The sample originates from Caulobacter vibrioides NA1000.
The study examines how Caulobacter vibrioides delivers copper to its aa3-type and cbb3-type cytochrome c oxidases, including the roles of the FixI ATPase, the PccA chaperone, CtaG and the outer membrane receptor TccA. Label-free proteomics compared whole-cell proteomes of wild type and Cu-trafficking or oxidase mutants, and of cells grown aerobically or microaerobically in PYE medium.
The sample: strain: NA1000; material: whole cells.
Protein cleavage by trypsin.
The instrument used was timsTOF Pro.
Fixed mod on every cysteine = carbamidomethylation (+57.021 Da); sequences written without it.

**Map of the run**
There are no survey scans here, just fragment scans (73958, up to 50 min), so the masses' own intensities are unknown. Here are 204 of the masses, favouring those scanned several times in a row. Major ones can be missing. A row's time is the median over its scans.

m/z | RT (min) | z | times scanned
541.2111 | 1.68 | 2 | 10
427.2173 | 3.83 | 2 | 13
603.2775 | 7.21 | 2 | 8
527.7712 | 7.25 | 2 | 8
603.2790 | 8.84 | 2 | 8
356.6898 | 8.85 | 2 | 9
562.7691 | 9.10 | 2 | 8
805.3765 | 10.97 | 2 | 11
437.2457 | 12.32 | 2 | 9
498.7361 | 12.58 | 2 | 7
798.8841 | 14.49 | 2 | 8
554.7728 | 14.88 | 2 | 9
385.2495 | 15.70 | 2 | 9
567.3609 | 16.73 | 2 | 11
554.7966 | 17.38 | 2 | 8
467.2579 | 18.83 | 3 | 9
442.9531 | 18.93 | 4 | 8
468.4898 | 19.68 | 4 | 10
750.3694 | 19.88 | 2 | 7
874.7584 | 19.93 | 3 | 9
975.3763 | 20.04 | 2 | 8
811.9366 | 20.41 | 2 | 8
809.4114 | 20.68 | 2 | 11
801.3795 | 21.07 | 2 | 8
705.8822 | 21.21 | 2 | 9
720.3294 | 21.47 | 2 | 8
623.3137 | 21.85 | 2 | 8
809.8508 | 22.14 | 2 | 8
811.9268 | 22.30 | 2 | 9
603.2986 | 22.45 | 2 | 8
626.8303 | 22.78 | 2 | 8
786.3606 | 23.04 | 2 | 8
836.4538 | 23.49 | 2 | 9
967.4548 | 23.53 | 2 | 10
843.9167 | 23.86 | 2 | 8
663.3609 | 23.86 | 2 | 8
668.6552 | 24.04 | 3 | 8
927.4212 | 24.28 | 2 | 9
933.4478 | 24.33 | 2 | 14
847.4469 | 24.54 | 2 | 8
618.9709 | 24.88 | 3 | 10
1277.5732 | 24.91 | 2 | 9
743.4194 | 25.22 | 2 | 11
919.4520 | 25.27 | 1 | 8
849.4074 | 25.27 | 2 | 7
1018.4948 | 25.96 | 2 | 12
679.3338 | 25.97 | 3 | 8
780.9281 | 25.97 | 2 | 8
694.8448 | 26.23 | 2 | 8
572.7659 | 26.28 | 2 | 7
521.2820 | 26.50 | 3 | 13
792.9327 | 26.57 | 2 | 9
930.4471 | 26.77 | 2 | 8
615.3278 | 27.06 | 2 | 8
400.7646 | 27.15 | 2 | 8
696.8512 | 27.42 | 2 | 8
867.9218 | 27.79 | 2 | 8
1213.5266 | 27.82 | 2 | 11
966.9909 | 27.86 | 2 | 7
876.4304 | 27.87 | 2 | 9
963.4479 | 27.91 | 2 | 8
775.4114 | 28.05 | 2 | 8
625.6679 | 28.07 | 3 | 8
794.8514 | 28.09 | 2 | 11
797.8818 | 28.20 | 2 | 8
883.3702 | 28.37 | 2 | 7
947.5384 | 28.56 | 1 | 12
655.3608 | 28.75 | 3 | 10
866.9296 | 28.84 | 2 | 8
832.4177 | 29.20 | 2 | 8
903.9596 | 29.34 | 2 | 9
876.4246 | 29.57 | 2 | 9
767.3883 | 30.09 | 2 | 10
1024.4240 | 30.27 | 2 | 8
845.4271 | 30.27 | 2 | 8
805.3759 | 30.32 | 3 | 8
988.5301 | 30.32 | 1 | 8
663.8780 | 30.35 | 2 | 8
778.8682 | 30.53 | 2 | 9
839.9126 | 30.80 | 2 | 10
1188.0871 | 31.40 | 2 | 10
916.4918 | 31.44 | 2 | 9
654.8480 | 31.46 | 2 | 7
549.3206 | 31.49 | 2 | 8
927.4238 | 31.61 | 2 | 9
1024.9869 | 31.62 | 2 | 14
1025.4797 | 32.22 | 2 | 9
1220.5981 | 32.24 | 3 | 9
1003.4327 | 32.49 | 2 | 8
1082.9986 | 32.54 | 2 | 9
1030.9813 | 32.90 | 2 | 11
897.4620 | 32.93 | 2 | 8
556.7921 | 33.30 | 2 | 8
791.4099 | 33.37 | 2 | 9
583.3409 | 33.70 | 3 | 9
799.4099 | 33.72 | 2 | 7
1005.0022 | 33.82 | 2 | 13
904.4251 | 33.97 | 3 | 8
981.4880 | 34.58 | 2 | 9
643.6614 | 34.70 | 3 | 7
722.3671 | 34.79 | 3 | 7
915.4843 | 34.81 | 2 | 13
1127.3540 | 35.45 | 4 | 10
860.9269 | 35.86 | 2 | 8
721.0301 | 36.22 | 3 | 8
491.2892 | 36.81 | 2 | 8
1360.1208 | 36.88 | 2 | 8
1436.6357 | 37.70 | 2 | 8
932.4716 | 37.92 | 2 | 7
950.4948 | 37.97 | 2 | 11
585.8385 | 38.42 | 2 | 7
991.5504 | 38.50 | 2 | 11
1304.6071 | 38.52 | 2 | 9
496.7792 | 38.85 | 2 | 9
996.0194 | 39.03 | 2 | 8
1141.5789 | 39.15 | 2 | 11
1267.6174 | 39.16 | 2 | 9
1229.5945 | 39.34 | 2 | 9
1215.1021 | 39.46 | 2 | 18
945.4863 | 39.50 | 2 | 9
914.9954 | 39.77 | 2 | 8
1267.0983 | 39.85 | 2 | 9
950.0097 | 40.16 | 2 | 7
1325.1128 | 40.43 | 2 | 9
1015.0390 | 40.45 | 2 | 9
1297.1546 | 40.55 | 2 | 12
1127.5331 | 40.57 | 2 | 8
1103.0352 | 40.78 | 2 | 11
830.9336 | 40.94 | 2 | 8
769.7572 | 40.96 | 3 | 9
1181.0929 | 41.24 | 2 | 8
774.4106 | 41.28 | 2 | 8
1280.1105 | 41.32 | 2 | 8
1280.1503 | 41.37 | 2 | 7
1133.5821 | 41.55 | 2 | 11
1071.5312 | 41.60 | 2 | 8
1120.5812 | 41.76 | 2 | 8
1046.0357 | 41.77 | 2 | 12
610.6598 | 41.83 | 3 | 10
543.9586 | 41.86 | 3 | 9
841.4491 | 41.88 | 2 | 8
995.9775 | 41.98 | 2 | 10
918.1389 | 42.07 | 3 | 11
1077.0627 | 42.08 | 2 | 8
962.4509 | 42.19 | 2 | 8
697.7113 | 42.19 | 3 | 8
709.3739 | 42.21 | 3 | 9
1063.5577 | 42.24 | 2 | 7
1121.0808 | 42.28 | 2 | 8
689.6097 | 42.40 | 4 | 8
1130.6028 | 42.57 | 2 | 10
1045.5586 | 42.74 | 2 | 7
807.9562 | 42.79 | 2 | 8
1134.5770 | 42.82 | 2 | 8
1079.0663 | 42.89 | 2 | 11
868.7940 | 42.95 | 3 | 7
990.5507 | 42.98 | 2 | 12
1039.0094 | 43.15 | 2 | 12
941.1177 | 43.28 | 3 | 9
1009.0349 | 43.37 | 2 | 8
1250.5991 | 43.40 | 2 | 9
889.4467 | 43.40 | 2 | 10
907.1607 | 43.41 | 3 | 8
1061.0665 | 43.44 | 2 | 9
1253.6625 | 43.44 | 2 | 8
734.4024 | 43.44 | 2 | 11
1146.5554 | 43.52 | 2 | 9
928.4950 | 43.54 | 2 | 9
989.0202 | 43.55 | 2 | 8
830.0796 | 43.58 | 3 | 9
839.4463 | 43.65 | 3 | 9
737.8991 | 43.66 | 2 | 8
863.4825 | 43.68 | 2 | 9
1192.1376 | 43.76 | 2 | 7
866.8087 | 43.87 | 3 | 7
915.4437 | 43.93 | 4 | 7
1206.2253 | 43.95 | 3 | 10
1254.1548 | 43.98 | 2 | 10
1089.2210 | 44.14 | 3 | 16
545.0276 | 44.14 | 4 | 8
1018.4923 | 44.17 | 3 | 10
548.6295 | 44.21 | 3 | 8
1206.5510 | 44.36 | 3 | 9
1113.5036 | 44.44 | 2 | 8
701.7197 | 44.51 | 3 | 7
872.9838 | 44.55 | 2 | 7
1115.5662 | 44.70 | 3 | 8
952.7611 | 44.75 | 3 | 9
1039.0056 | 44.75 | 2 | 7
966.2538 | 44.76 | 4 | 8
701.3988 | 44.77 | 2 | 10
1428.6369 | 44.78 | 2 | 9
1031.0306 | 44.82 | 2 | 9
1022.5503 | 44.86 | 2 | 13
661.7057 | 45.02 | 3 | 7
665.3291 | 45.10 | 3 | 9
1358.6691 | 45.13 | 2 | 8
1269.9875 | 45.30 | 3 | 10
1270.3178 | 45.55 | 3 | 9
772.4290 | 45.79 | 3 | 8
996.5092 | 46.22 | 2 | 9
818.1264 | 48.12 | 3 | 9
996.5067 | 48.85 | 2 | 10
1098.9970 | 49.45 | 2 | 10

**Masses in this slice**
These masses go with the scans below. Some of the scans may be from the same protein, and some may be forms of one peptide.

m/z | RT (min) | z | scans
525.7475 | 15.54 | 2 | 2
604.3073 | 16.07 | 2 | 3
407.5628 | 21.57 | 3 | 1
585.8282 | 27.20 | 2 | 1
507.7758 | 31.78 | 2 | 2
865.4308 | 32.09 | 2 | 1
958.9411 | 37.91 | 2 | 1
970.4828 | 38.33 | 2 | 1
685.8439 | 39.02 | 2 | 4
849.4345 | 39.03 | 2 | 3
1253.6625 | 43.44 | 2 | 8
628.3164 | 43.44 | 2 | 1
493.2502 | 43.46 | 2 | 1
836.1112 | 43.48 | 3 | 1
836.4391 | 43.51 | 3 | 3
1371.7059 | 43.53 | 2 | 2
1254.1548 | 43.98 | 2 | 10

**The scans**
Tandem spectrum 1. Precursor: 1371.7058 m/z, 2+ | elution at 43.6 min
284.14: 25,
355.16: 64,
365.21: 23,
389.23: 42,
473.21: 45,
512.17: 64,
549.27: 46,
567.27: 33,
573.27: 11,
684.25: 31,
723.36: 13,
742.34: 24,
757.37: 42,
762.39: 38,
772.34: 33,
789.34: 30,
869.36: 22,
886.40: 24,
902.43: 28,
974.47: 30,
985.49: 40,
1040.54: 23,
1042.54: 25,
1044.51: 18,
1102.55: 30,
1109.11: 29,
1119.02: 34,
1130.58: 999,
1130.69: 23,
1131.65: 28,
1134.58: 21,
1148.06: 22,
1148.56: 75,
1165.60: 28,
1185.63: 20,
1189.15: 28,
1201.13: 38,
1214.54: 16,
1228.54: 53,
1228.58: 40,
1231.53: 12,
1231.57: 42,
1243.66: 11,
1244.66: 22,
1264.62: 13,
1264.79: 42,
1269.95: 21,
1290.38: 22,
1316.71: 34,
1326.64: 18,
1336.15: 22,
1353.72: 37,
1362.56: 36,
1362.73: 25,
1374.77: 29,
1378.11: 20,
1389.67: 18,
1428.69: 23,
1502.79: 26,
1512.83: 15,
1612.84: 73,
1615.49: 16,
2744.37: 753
Rank 1: FNAANAEAIAAGEVVALPPSSPEFIEK
Posterior probability: 90%
Other contenders: none
Source protein: 3-oxoacyl-(Acyl-carrier-protein) synthase III (CCNA_01509, A0A0H3C9K7)
Marked peaks: {"y10": 1130.58, "b17": 1612.84, "y3": 389.23, "y6": 762.39, "b8-NH3": 772.34, "b8": 789.34, "b9": 902.43, "b15": 1428.69, "b11": 1044.51, "y14": 1512.83, "y11": 1243.66}

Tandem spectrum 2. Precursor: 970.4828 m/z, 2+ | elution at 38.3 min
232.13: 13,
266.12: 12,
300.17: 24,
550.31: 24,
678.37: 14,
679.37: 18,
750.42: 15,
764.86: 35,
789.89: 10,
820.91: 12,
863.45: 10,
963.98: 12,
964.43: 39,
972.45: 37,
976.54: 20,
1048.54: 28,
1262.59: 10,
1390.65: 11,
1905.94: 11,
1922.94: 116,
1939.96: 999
Rank 1: LWLHQANINMNEMIGR
Posterior probability: 90%
Other contenders: none
Source protein: 3-oxoacyl-(Acyl-carrier-protein) synthase III (CCNA_01509, A0A0H3C9K7)
Marked peaks: {"precursor": 1939.96, "y8": 964.43, "b4": 550.31, "b2": 300.17, "b8": 976.54, "b5": 678.37, "y14²⁺": 820.91, "y12": 1390.65, "b7": 863.45, "y11": 1262.59}

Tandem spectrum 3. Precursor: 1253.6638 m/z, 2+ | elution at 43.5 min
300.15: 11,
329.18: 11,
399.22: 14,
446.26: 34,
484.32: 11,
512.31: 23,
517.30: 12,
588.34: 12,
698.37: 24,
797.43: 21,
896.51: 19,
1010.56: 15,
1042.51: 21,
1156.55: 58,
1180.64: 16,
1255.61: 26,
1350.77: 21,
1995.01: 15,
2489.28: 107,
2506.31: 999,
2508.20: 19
Rank 1: VGELIGEVVNGLAVNGPEGNAAVEAK
Posterior probability: 99%
Other contenders: none
Source protein: Serine hydroxymethyltransferase (glyA, Q9A8J6)
Marked peaks: {"precursor": 2506.31, "y12": 1156.55, "y4": 446.26, "y13": 1255.61, "b7": 698.37, "b5": 512.31, "y11": 1042.51, "b14": 1350.77, "b8": 797.43, "b9": 896.51, "b12": 1180.64, "b10": 1010.56, "y21": 1995.01, "b4": 399.22, "y6": 588.34, "y5": 517.30, "y3-H2O": 329.18, "a5": 484.32}

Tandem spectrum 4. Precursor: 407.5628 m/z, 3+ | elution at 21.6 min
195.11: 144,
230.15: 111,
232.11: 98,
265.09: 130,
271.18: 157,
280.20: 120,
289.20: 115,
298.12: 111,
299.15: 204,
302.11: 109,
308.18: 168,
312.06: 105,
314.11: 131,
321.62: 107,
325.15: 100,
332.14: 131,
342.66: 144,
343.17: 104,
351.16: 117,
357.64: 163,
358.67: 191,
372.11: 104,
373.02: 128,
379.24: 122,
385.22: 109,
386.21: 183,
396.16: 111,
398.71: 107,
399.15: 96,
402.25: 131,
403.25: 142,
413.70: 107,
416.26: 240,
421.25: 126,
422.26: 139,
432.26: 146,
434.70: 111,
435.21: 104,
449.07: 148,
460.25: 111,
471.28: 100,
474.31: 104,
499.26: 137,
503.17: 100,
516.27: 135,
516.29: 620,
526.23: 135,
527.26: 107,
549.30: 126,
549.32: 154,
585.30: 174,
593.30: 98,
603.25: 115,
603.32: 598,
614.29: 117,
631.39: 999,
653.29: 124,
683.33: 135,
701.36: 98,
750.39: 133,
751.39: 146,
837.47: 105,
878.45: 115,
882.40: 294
Rank 1: LKTQFSNNIR
Posterior probability: 99%
Other contenders: none
Source protein: 3-oxoacyl-(Acyl-carrier-protein) synthase III (CCNA_01509, A0A0H3C9K7)
Marked peaks: {"y4": 516.29, "y5": 603.32, "y5-H2O": 585.30, "y2-NH3": 271.18, "y4-NH3": 499.26, "y6": 750.39, "y3": 402.25, "y7": 878.45, "y3-NH3": 385.22}

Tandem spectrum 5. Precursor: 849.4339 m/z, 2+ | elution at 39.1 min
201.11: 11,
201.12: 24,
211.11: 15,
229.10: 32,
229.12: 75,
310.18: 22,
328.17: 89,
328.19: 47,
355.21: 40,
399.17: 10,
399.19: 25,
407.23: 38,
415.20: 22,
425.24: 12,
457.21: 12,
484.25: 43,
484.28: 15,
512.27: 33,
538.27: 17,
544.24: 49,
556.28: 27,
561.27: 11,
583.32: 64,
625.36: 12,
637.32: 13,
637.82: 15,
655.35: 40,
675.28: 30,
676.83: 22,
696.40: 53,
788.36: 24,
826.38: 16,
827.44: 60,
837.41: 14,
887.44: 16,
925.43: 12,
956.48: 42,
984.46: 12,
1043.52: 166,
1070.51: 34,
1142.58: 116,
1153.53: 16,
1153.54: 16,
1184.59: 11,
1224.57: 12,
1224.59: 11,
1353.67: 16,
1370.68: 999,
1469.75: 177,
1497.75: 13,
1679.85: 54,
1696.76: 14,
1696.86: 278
Rank 1: EVVPMVSEMIVEHAK
Posterior probability: 99%
Other contenders: none
Source protein: 3-oxoacyl-(Acyl-carrier-protein) synthase III (CCNA_01509, A0A0H3C9K7)
Marked peaks: {"y12": 1370.68, "y13": 1469.75, "y9": 1043.52, "y10": 1142.58, "internal VPM": 328.17, "b2": 229.12, "y5": 583.32, "y7": 827.44, "y6": 696.40, "internal PMVSE": 544.24, "b3": 328.19, "y4": 484.25, "y8": 956.48, "y3": 355.21, "b6": 655.35, "b4-H2O": 407.23, "internal PM": 229.10, "internal PMVSEM": 675.28, "b5": 556.28, "a2": 201.12, "b3-H2O": 310.18, "internal PMVS": 415.20, "y12-H2O²⁺": 676.83, "b5-H2O": 538.27, "b2-H2O": 211.11, "y11²⁺ isotope": 637.82, "y11²⁺": 637.32, "b4": 425.24, "internal PM-CO": 201.11}

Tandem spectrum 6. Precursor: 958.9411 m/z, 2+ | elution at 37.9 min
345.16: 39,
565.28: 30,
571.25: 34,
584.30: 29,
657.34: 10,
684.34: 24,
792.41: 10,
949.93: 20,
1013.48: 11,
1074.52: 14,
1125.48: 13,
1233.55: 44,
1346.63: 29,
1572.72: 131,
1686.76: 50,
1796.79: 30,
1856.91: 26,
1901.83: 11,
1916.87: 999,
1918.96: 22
Rank 1: MVNPEICSGHLNFQDR
Posterior probability: 90%
Other contenders: none
Source protein: 3-oxoacyl-(Acyl-carrier-protein) synthase III (CCNA_01509, A0A0H3C9K7)
Marked peaks: {"precursor": 1916.87, "y13": 1572.72, "y14": 1686.76, "y10": 1233.55, "b3": 345.16, "b5": 571.25, "y4": 565.28, "y11": 1346.63, "b6": 684.34, "precursor-H2O²⁺": 949.93, "b10": 1125.48, "y6": 792.41}

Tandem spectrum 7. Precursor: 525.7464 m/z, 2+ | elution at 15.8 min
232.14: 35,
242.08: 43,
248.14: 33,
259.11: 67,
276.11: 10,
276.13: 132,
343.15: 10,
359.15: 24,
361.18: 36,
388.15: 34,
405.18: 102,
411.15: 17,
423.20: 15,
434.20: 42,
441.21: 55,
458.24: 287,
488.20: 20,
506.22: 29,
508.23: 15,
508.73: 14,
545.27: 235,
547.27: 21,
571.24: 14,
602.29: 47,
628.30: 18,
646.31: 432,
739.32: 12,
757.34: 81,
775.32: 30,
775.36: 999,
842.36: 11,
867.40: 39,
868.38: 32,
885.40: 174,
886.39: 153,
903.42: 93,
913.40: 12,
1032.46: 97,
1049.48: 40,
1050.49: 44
Rank 1: FQETSPEGR
Posterior probability: 99%
Other contenders: none
Source protein: Signal peptidase I (CCNA_01629, A0A0H3C8K1)
Marked peaks: {"y7": 775.36, "y6": 646.31, "y4": 458.24, "y5": 545.27, "y8-H2O": 885.40, "y8-NH3": 886.39, "b2": 276.13, "b3": 405.18, "y8": 903.42, "y7-H2O": 757.34, "b2-NH3": 259.11, "y4-NH3": 441.21, "y3": 361.18, "y2": 232.14, "b3-NH3": 388.15, "a2": 248.14, "b4": 506.22, "internal QET": 359.15, "y6-H2O": 628.30}

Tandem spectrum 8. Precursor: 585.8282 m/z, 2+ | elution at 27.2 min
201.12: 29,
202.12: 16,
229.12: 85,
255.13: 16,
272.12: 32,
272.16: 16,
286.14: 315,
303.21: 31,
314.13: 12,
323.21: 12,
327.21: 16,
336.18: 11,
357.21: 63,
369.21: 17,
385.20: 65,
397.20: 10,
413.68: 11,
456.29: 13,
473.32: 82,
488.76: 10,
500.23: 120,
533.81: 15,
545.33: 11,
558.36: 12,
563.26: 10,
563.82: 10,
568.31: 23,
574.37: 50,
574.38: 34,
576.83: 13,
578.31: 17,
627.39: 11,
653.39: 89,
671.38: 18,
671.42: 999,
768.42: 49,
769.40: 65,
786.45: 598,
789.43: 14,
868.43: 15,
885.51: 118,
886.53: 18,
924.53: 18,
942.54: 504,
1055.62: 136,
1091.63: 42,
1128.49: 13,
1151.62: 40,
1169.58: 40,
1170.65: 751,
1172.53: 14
Rank 1: DLGVDPTGLKR
Posterior probability: 99%
Other contenders: none
Source protein: 3-oxoacyl-(Acyl-carrier-protein) synthase III (CCNA_01509, A0A0H3C9K7)
Marked peaks: {"y6": 671.42, "precursor": 1170.65, "y7": 786.45, "y9": 942.54, "b3": 286.14, "y10": 1055.62, "b5": 500.23, "y8": 885.51, "b2": 229.12, "y4": 473.32, "b4": 385.20, "a4": 357.21, "y5": 574.37, "y7-H2O": 768.42, "internal GVD": 272.12, "y2": 303.21, "a2": 201.12, "y9-H2O": 924.53, "internal PTGL": 369.21, "internal TGL": 272.16, "y6-H2O²⁺": 327.21, "b9": 868.43, "y4-NH3": 456.29, "precursor-H2O²⁺": 576.83}

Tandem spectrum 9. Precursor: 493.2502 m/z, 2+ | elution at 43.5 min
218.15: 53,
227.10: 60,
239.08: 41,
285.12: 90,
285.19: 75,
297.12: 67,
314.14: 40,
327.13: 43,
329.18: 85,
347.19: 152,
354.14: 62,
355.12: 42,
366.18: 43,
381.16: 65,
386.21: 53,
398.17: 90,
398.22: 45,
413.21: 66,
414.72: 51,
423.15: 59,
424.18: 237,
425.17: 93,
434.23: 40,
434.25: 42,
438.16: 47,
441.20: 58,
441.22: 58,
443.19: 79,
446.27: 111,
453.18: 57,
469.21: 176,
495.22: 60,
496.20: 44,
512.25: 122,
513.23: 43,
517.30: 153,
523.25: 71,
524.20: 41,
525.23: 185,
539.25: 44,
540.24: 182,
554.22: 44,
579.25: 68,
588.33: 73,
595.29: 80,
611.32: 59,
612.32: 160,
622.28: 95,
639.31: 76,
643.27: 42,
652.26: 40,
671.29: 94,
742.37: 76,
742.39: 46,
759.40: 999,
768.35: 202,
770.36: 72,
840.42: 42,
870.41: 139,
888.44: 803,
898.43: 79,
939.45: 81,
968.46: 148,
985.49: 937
Rank 1: PEGNAAVEAK
Posterior probability: 99%
Other contenders: none
Source protein: Serine hydroxymethyltransferase (glyA, Q9A8J6)
Marked peaks: {"y8": 759.40, "precursor": 985.49, "y9": 888.44, "b8": 768.35, "b6": 540.24, "b5": 469.21, "y5": 517.30, "y3": 347.19, "b7-NH3": 622.28, "b4": 398.17, "y3-H2O": 329.18, "b7": 639.31, "y8-NH3": 742.37, "y6": 588.33, "b2": 227.10, "y2": 218.15}

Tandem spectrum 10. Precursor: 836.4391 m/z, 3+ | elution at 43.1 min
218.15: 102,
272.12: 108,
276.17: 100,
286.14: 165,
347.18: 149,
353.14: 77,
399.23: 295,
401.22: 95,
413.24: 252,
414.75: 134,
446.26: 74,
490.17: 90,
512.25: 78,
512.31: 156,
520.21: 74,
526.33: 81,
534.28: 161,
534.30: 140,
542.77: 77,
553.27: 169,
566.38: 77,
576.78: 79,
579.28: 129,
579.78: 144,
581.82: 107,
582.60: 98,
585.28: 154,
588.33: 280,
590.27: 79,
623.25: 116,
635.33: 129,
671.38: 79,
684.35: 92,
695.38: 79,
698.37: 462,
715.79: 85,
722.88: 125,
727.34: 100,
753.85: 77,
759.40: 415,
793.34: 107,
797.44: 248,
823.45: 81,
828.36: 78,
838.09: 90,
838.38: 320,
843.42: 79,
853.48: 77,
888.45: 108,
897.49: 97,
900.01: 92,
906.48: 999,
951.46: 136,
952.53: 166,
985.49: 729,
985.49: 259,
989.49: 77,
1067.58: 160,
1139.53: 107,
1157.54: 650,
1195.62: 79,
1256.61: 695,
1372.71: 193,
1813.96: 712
Against scan 3, this peptide measures about 0.98 Da heavier. Shared peaks include scan 3's b4, b5, b7, b8, y4 and y6. Moved by the same mass: that scan's y12 to 1157.54, y13 to 1256.61.
Rank 1: VGELIGEVVNGLAVN(deam)GPEGNAAVEAK
Posterior probability: 98%
Other contenders: none
Source protein: Serine hydroxymethyltransferase (glyA, Q9A8J6)
Marked peaks: {"y13": 1256.61, "y12": 1157.54, "b7": 698.37, "y8": 759.40, "b4": 399.23, "y6": 588.33, "y10": 985.49, "internal GELI": 413.24, "b8": 797.44, "b3": 286.14, "b11": 1067.58, "b5": 512.31, "y12²⁺": 579.28, "y9": 888.45, "y12-H2O": 1139.53, "y2": 218.15, "y25-H2O²⁺": 1195.62, "y21-H2O²⁺": 989.49, "y4": 446.26}

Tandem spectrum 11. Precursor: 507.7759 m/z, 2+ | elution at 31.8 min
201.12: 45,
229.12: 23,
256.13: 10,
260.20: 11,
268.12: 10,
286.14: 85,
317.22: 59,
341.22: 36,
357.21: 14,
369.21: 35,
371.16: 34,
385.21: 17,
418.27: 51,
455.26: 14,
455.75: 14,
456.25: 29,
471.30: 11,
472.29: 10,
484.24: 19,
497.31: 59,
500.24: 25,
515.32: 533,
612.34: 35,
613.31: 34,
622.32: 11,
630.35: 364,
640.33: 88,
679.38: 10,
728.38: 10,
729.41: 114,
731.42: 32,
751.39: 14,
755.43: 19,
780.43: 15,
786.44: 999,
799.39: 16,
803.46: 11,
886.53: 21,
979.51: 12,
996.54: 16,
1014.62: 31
Relative to scan 8, the neutral mass is about 156.10 Da lighter. Recurring here: scan 8's b2, b3, b4 and b5. Moved by the same mass: scan 8's y4 to 317.22 (y3 here), y5 to 418.27 (y4 here), y6 to 515.32 (y5 here), y7 to 630.35 (y6 here), y8 to 729.41 (y7 here).
Rank 1: DLGVDPTGLK
Posterior probability: 99%
Other contenders: none
Source protein: 3-oxoacyl-(Acyl-carrier-protein) synthase III (CCNA_01509, A0A0H3C9K7)
Marked peaks: {"y8": 786.44, "y5": 515.32, "y6": 630.35, "y7": 729.41, "b3": 286.14, "y5-H2O": 497.31, "y3": 317.22, "y4": 418.27, "a2": 201.12, "y6-H2O": 612.34, "internal DPTG": 371.16, "y6-NH3": 613.31, "b5": 500.24, "b2": 229.12, "b4": 385.21, "a4": 357.21, "y2": 260.20, "internal PTG": 256.13}

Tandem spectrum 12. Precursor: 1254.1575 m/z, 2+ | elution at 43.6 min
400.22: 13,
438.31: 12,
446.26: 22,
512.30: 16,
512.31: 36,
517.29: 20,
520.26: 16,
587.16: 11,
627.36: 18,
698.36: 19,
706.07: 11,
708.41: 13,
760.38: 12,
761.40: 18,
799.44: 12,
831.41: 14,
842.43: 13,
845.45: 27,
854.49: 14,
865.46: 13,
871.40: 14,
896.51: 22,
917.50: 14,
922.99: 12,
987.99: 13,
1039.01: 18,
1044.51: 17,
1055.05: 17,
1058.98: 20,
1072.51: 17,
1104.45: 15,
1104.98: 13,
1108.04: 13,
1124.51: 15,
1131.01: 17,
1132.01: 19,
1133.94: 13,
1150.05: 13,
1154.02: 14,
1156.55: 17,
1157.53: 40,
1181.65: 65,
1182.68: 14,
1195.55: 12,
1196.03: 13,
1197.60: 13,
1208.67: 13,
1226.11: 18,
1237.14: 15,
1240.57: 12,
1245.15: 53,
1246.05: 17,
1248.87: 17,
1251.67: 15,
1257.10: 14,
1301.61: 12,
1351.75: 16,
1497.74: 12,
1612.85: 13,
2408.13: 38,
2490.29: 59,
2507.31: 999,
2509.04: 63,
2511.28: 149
The same neutral mass as scan 10, in a different charge state. A modification may sit on another residue here, which would move the fragments between the two sites. The peaks in common include that scan's b5, b7, y4 and y12.
Rank 1: VGELIGEVVNGLAVNGPEGN(deam)AAVEAK
Posterior probability: 60%
Other contenders: VGELIGEVVNGLAVN(deam)GPEGNAAVEAK, 10%; VGELIGEVVN(deam)GLAVNGPEGNAAVEAK, 5%
Source protein: Serine hydroxymethyltransferase (glyA, Q9A8J6), if the peptide is right
Marked peaks (first sequence): {"precursor-H2O²⁺": 1245.15, "y12": 1157.53, "b5": 512.31, "y4": 446.26, "b9": 896.51, "y5": 517.29, "b7": 698.36, "y22²⁺": 1055.05, "b13": 1251.67, "y9-H2O": 871.40, "y16": 1497.74, "y8": 760.38}

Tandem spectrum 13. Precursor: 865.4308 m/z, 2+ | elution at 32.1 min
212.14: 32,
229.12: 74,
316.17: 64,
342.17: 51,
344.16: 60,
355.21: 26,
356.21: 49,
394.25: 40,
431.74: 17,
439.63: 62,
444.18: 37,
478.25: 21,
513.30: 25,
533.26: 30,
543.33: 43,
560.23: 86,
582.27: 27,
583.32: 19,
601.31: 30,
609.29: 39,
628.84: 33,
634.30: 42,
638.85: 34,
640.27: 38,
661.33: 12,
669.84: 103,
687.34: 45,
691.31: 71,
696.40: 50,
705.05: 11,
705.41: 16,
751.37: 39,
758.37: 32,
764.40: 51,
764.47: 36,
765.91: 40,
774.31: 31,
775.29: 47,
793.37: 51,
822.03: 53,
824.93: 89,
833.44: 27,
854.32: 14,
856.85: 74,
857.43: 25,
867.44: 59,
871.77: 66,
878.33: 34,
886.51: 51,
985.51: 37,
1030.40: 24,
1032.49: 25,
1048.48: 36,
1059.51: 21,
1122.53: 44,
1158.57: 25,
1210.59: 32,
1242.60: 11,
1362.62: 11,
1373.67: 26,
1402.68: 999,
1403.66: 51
Compared with scan 5, the neutral mass is about 31.99 Da heavier. Recurring here: that scan's b2, y3, y5 and y6. Moved by the same mass: scan 5's y12 to 1402.68.
Rank 1: EVVPM(ox)VSEM(ox)IVEHAK
Posterior probability: 99%
Other contenders: none
Source protein: 3-oxoacyl-(Acyl-carrier-protein) synthase III (CCNA_01509, A0A0H3C9K7)
Marked peaks: {"y12": 1402.68, "internal PM(ox)VSE": 560.23, "b2": 229.12, "y6": 696.40, "y13²⁺": 751.37, "b7": 758.37, "y3": 355.21, "y10": 1158.57, "y9": 1059.51, "y5": 583.32}

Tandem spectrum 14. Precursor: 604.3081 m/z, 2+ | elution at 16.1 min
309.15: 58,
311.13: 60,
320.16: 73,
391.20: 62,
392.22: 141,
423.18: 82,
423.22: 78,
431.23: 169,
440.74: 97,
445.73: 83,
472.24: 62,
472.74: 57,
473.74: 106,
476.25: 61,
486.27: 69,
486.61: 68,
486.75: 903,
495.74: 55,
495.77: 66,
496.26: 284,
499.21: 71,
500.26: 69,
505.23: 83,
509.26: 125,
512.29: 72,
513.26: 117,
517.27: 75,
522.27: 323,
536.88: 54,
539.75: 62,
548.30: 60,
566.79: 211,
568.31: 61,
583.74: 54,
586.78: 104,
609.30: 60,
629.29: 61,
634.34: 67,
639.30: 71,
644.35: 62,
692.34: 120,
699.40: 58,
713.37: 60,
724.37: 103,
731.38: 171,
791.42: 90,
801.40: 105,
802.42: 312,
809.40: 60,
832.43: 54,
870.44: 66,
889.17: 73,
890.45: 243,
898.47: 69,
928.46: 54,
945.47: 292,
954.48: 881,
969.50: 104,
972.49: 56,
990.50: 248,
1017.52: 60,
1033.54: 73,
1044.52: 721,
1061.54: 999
Rank 1: unassigned

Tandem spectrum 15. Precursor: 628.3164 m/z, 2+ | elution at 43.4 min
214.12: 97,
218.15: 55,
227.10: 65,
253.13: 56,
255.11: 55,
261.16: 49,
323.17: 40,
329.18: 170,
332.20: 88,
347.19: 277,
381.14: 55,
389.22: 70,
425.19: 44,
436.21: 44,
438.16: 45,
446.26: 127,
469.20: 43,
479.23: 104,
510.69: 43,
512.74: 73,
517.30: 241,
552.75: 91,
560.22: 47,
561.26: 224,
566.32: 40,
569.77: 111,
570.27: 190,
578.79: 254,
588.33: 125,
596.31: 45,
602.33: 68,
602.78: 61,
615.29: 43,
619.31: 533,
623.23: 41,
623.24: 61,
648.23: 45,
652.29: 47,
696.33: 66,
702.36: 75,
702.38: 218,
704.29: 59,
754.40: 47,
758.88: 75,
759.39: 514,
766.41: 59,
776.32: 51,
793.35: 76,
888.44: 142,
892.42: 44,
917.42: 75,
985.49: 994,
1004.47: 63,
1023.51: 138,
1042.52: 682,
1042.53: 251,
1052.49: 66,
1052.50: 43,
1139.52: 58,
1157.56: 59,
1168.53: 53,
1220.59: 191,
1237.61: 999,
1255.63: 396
Relative to scan 9, this peptide measures about 270.13 Da heavier. The peaks in common include scan 9's y3, y5, y6, y8 and y9.
Rank 1: VNGPEGNAAVEAK
Posterior probability: 99%
Other contenders: none
Source protein: Serine hydroxymethyltransferase (glyA, Q9A8J6)
Marked peaks: {"y10": 985.49, "y11": 1042.52, "precursor-H2O²⁺": 619.31, "y8": 759.39, "precursor": 1255.63, "y3": 347.19, "y12²⁺": 578.79, "y5": 517.30, "y7": 702.38, "y12-NH3²⁺": 570.27, "y3-H2O": 329.18, "y9": 888.44, "y4": 446.26, "y6": 588.33, "y12-H2O²⁺": 569.77, "b5-H2O": 479.23, "b2": 214.12, "b9-NH3": 793.35, "internal PE": 227.10, "y12-NH3": 1139.52, "b3-H2O": 253.13, "y9-NH3²⁺": 436.21, "b10-NH3": 892.42}

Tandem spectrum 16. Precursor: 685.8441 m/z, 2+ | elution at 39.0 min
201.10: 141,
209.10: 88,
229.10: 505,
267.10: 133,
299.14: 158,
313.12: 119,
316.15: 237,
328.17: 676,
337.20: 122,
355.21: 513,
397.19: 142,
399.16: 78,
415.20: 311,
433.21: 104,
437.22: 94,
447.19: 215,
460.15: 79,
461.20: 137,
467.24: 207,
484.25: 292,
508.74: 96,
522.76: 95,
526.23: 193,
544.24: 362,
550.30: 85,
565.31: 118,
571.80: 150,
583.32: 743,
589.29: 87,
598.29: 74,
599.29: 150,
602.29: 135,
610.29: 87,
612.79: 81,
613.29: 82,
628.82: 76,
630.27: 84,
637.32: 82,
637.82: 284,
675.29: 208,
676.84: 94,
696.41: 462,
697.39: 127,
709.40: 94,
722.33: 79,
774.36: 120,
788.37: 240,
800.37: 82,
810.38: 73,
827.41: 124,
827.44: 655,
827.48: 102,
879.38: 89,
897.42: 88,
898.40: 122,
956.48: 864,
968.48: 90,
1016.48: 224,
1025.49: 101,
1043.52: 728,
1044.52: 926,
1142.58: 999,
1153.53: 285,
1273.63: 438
Against scan 5, the neutral mass is about 327.18 Da lighter. The peaks in common include scan 5's y4, y5, y6, y7, y8, y9, y10 and y11²⁺. Moved by the same mass: scan 5's b5 to 229.10 (b2 here), b6 to 328.17 (b3 here).
Rank 1: PMVSEMIVEHAK
Posterior probability: 99%
Other contenders: none
Source protein: 3-oxoacyl-(Acyl-carrier-protein) synthase III (CCNA_01509, A0A0H3C9K7)
Marked peaks: {"y10": 1142.58, "y9 isotope": 1044.52, "y8": 956.48, "y5": 583.32, "y9": 1043.52, "b3": 328.17, "y7": 827.44, "y3": 355.21, "b2": 229.10, "y6": 696.41, "y11": 1273.63, "b5": 544.24, "b4": 415.20, "y4": 484.25, "b10": 1153.53, "b7": 788.37, "internal VSE": 316.15, "b9": 1016.48, "internal MVSE": 447.19, "b6": 675.29, "b5-H2O": 526.23, "y10²⁺": 571.80, "b4-H2O": 397.19, "internal SEMI": 461.20, "y5-H2O": 565.31, "precursor-H2O²⁺": 676.84, "internal HA": 209.10, "b11²⁺ isotope": 613.29, "y11²⁺": 637.32, "b11²⁺": 612.79}

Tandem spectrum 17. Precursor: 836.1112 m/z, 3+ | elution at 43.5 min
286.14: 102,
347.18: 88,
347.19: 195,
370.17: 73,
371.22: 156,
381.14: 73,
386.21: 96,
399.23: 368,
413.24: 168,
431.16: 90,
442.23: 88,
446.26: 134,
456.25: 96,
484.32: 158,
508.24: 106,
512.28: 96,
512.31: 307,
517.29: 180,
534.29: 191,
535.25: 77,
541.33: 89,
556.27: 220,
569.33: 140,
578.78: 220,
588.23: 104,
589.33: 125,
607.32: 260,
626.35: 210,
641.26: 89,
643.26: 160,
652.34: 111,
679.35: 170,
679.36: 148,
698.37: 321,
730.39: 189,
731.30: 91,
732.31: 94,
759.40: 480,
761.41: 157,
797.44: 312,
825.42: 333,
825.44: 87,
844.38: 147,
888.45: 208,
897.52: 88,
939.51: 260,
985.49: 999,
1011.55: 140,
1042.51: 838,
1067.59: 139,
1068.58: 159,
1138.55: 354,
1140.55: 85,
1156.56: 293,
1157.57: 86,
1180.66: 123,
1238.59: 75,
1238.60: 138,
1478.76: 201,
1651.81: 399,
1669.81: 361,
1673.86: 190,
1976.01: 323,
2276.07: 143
The same neutral mass as scan 3, in a different charge state and at about the same time. Recurring here: scan 3's b5, b7, b8, b12, y4, y5, y11 and y12.
Rank 1: VGELIGEVVNGLAVNGPEGNAAVEAK
Posterior probability: 99%
Other contenders: none
Source protein: Serine hydroxymethyltransferase (glyA, Q9A8J6)
Marked peaks: {"y10": 985.49, "y11": 1042.51, "y8": 759.40, "b4": 399.23, "y12-H2O": 1138.55, "b7": 698.37, "b8": 797.44, "b5": 512.31, "y12": 1156.56, "y12²⁺": 578.78, "y9": 888.45, "y16-H2O": 1478.76, "y3": 347.19, "y5": 517.29, "internal GELI": 413.24, "a5": 484.32, "b6": 569.33, "b11": 1067.59, "y13-NH3": 1238.60, "y4": 446.26, "b12": 1180.66, "b3": 286.14, "a6": 541.33, "internal EVVN": 442.23}

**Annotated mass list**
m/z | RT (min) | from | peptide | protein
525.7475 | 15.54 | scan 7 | FQETSPEGR | Signal peptidase I (A0A0H3C8K1)
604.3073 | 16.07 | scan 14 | unknown | -
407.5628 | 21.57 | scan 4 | LKTQFSNNIR | 3-oxoacyl-(Acyl-carrier-protein) synthase III (A0A0H3C9K7)
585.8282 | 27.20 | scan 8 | DLGVDPTGLKR | 3-oxoacyl-(Acyl-carrier-protein) synthase III (A0A0H3C9K7)
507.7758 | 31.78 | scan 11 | DLGVDPTGLK | 3-oxoacyl-(Acyl-carrier-protein) synthase III (A0A0H3C9K7)
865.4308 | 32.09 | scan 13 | EVVPM(ox)VSEM(ox)IVEHAK | 3-oxoacyl-(Acyl-carrier-protein) synthase III (A0A0H3C9K7)
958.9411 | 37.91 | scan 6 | MVNPEICSGHLNFQDR | 3-oxoacyl-(Acyl-carrier-protein) synthase III (A0A0H3C9K7)
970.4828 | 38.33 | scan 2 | LWLHQANINMNEMIGR | 3-oxoacyl-(Acyl-carrier-protein) synthase III (A0A0H3C9K7)
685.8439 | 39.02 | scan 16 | PMVSEMIVEHAK | 3-oxoacyl-(Acyl-carrier-protein) synthase III (A0A0H3C9K7)
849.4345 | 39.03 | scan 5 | EVVPMVSEMIVEHAK | 3-oxoacyl-(Acyl-carrier-protein) synthase III (A0A0H3C9K7)
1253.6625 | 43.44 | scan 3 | VGELIGEVVNGLAVNGPEGNAAVEAK | glyA
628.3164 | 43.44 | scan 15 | VNGPEGNAAVEAK | glyA
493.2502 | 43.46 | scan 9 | PEGNAAVEAK | glyA
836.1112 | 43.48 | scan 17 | VGELIGEVVNGLAVNGPEGNAAVEAK | glyA
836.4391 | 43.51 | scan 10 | VGELIGEVVNGLAVN(deam)GPEGNAAVEAK | glyA
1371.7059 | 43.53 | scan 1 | FNAANAEAIAAGEVVALPPSSPEFIEK | 3-oxoacyl-(Acyl-carrier-protein) synthase III (A0A0H3C9K7)
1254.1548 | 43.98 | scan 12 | VGELIGEVVNGLAVNGPEGN(deam)AAVEAK (uncertain) | glyA, if the peptide is right

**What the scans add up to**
- Scans 1, 2, 4, 5, 6, 8, 11, 13 and 16: 8 peptides of 3-oxoacyl-(Acyl-carrier-protein) synthase III (CCNA_01509, A0A0H3C9K7). These scans cover residues 34-60, 180-195, 227-236 and 267-308 of its 371 residues.
- Scans 3, 9, 10, 15 and 17: 3 peptides of Serine hydroxymethyltransferase (glyA, Q9A8J6). These scans cover residues 388-413 of its 429 residues. Scan 12 may belong here too.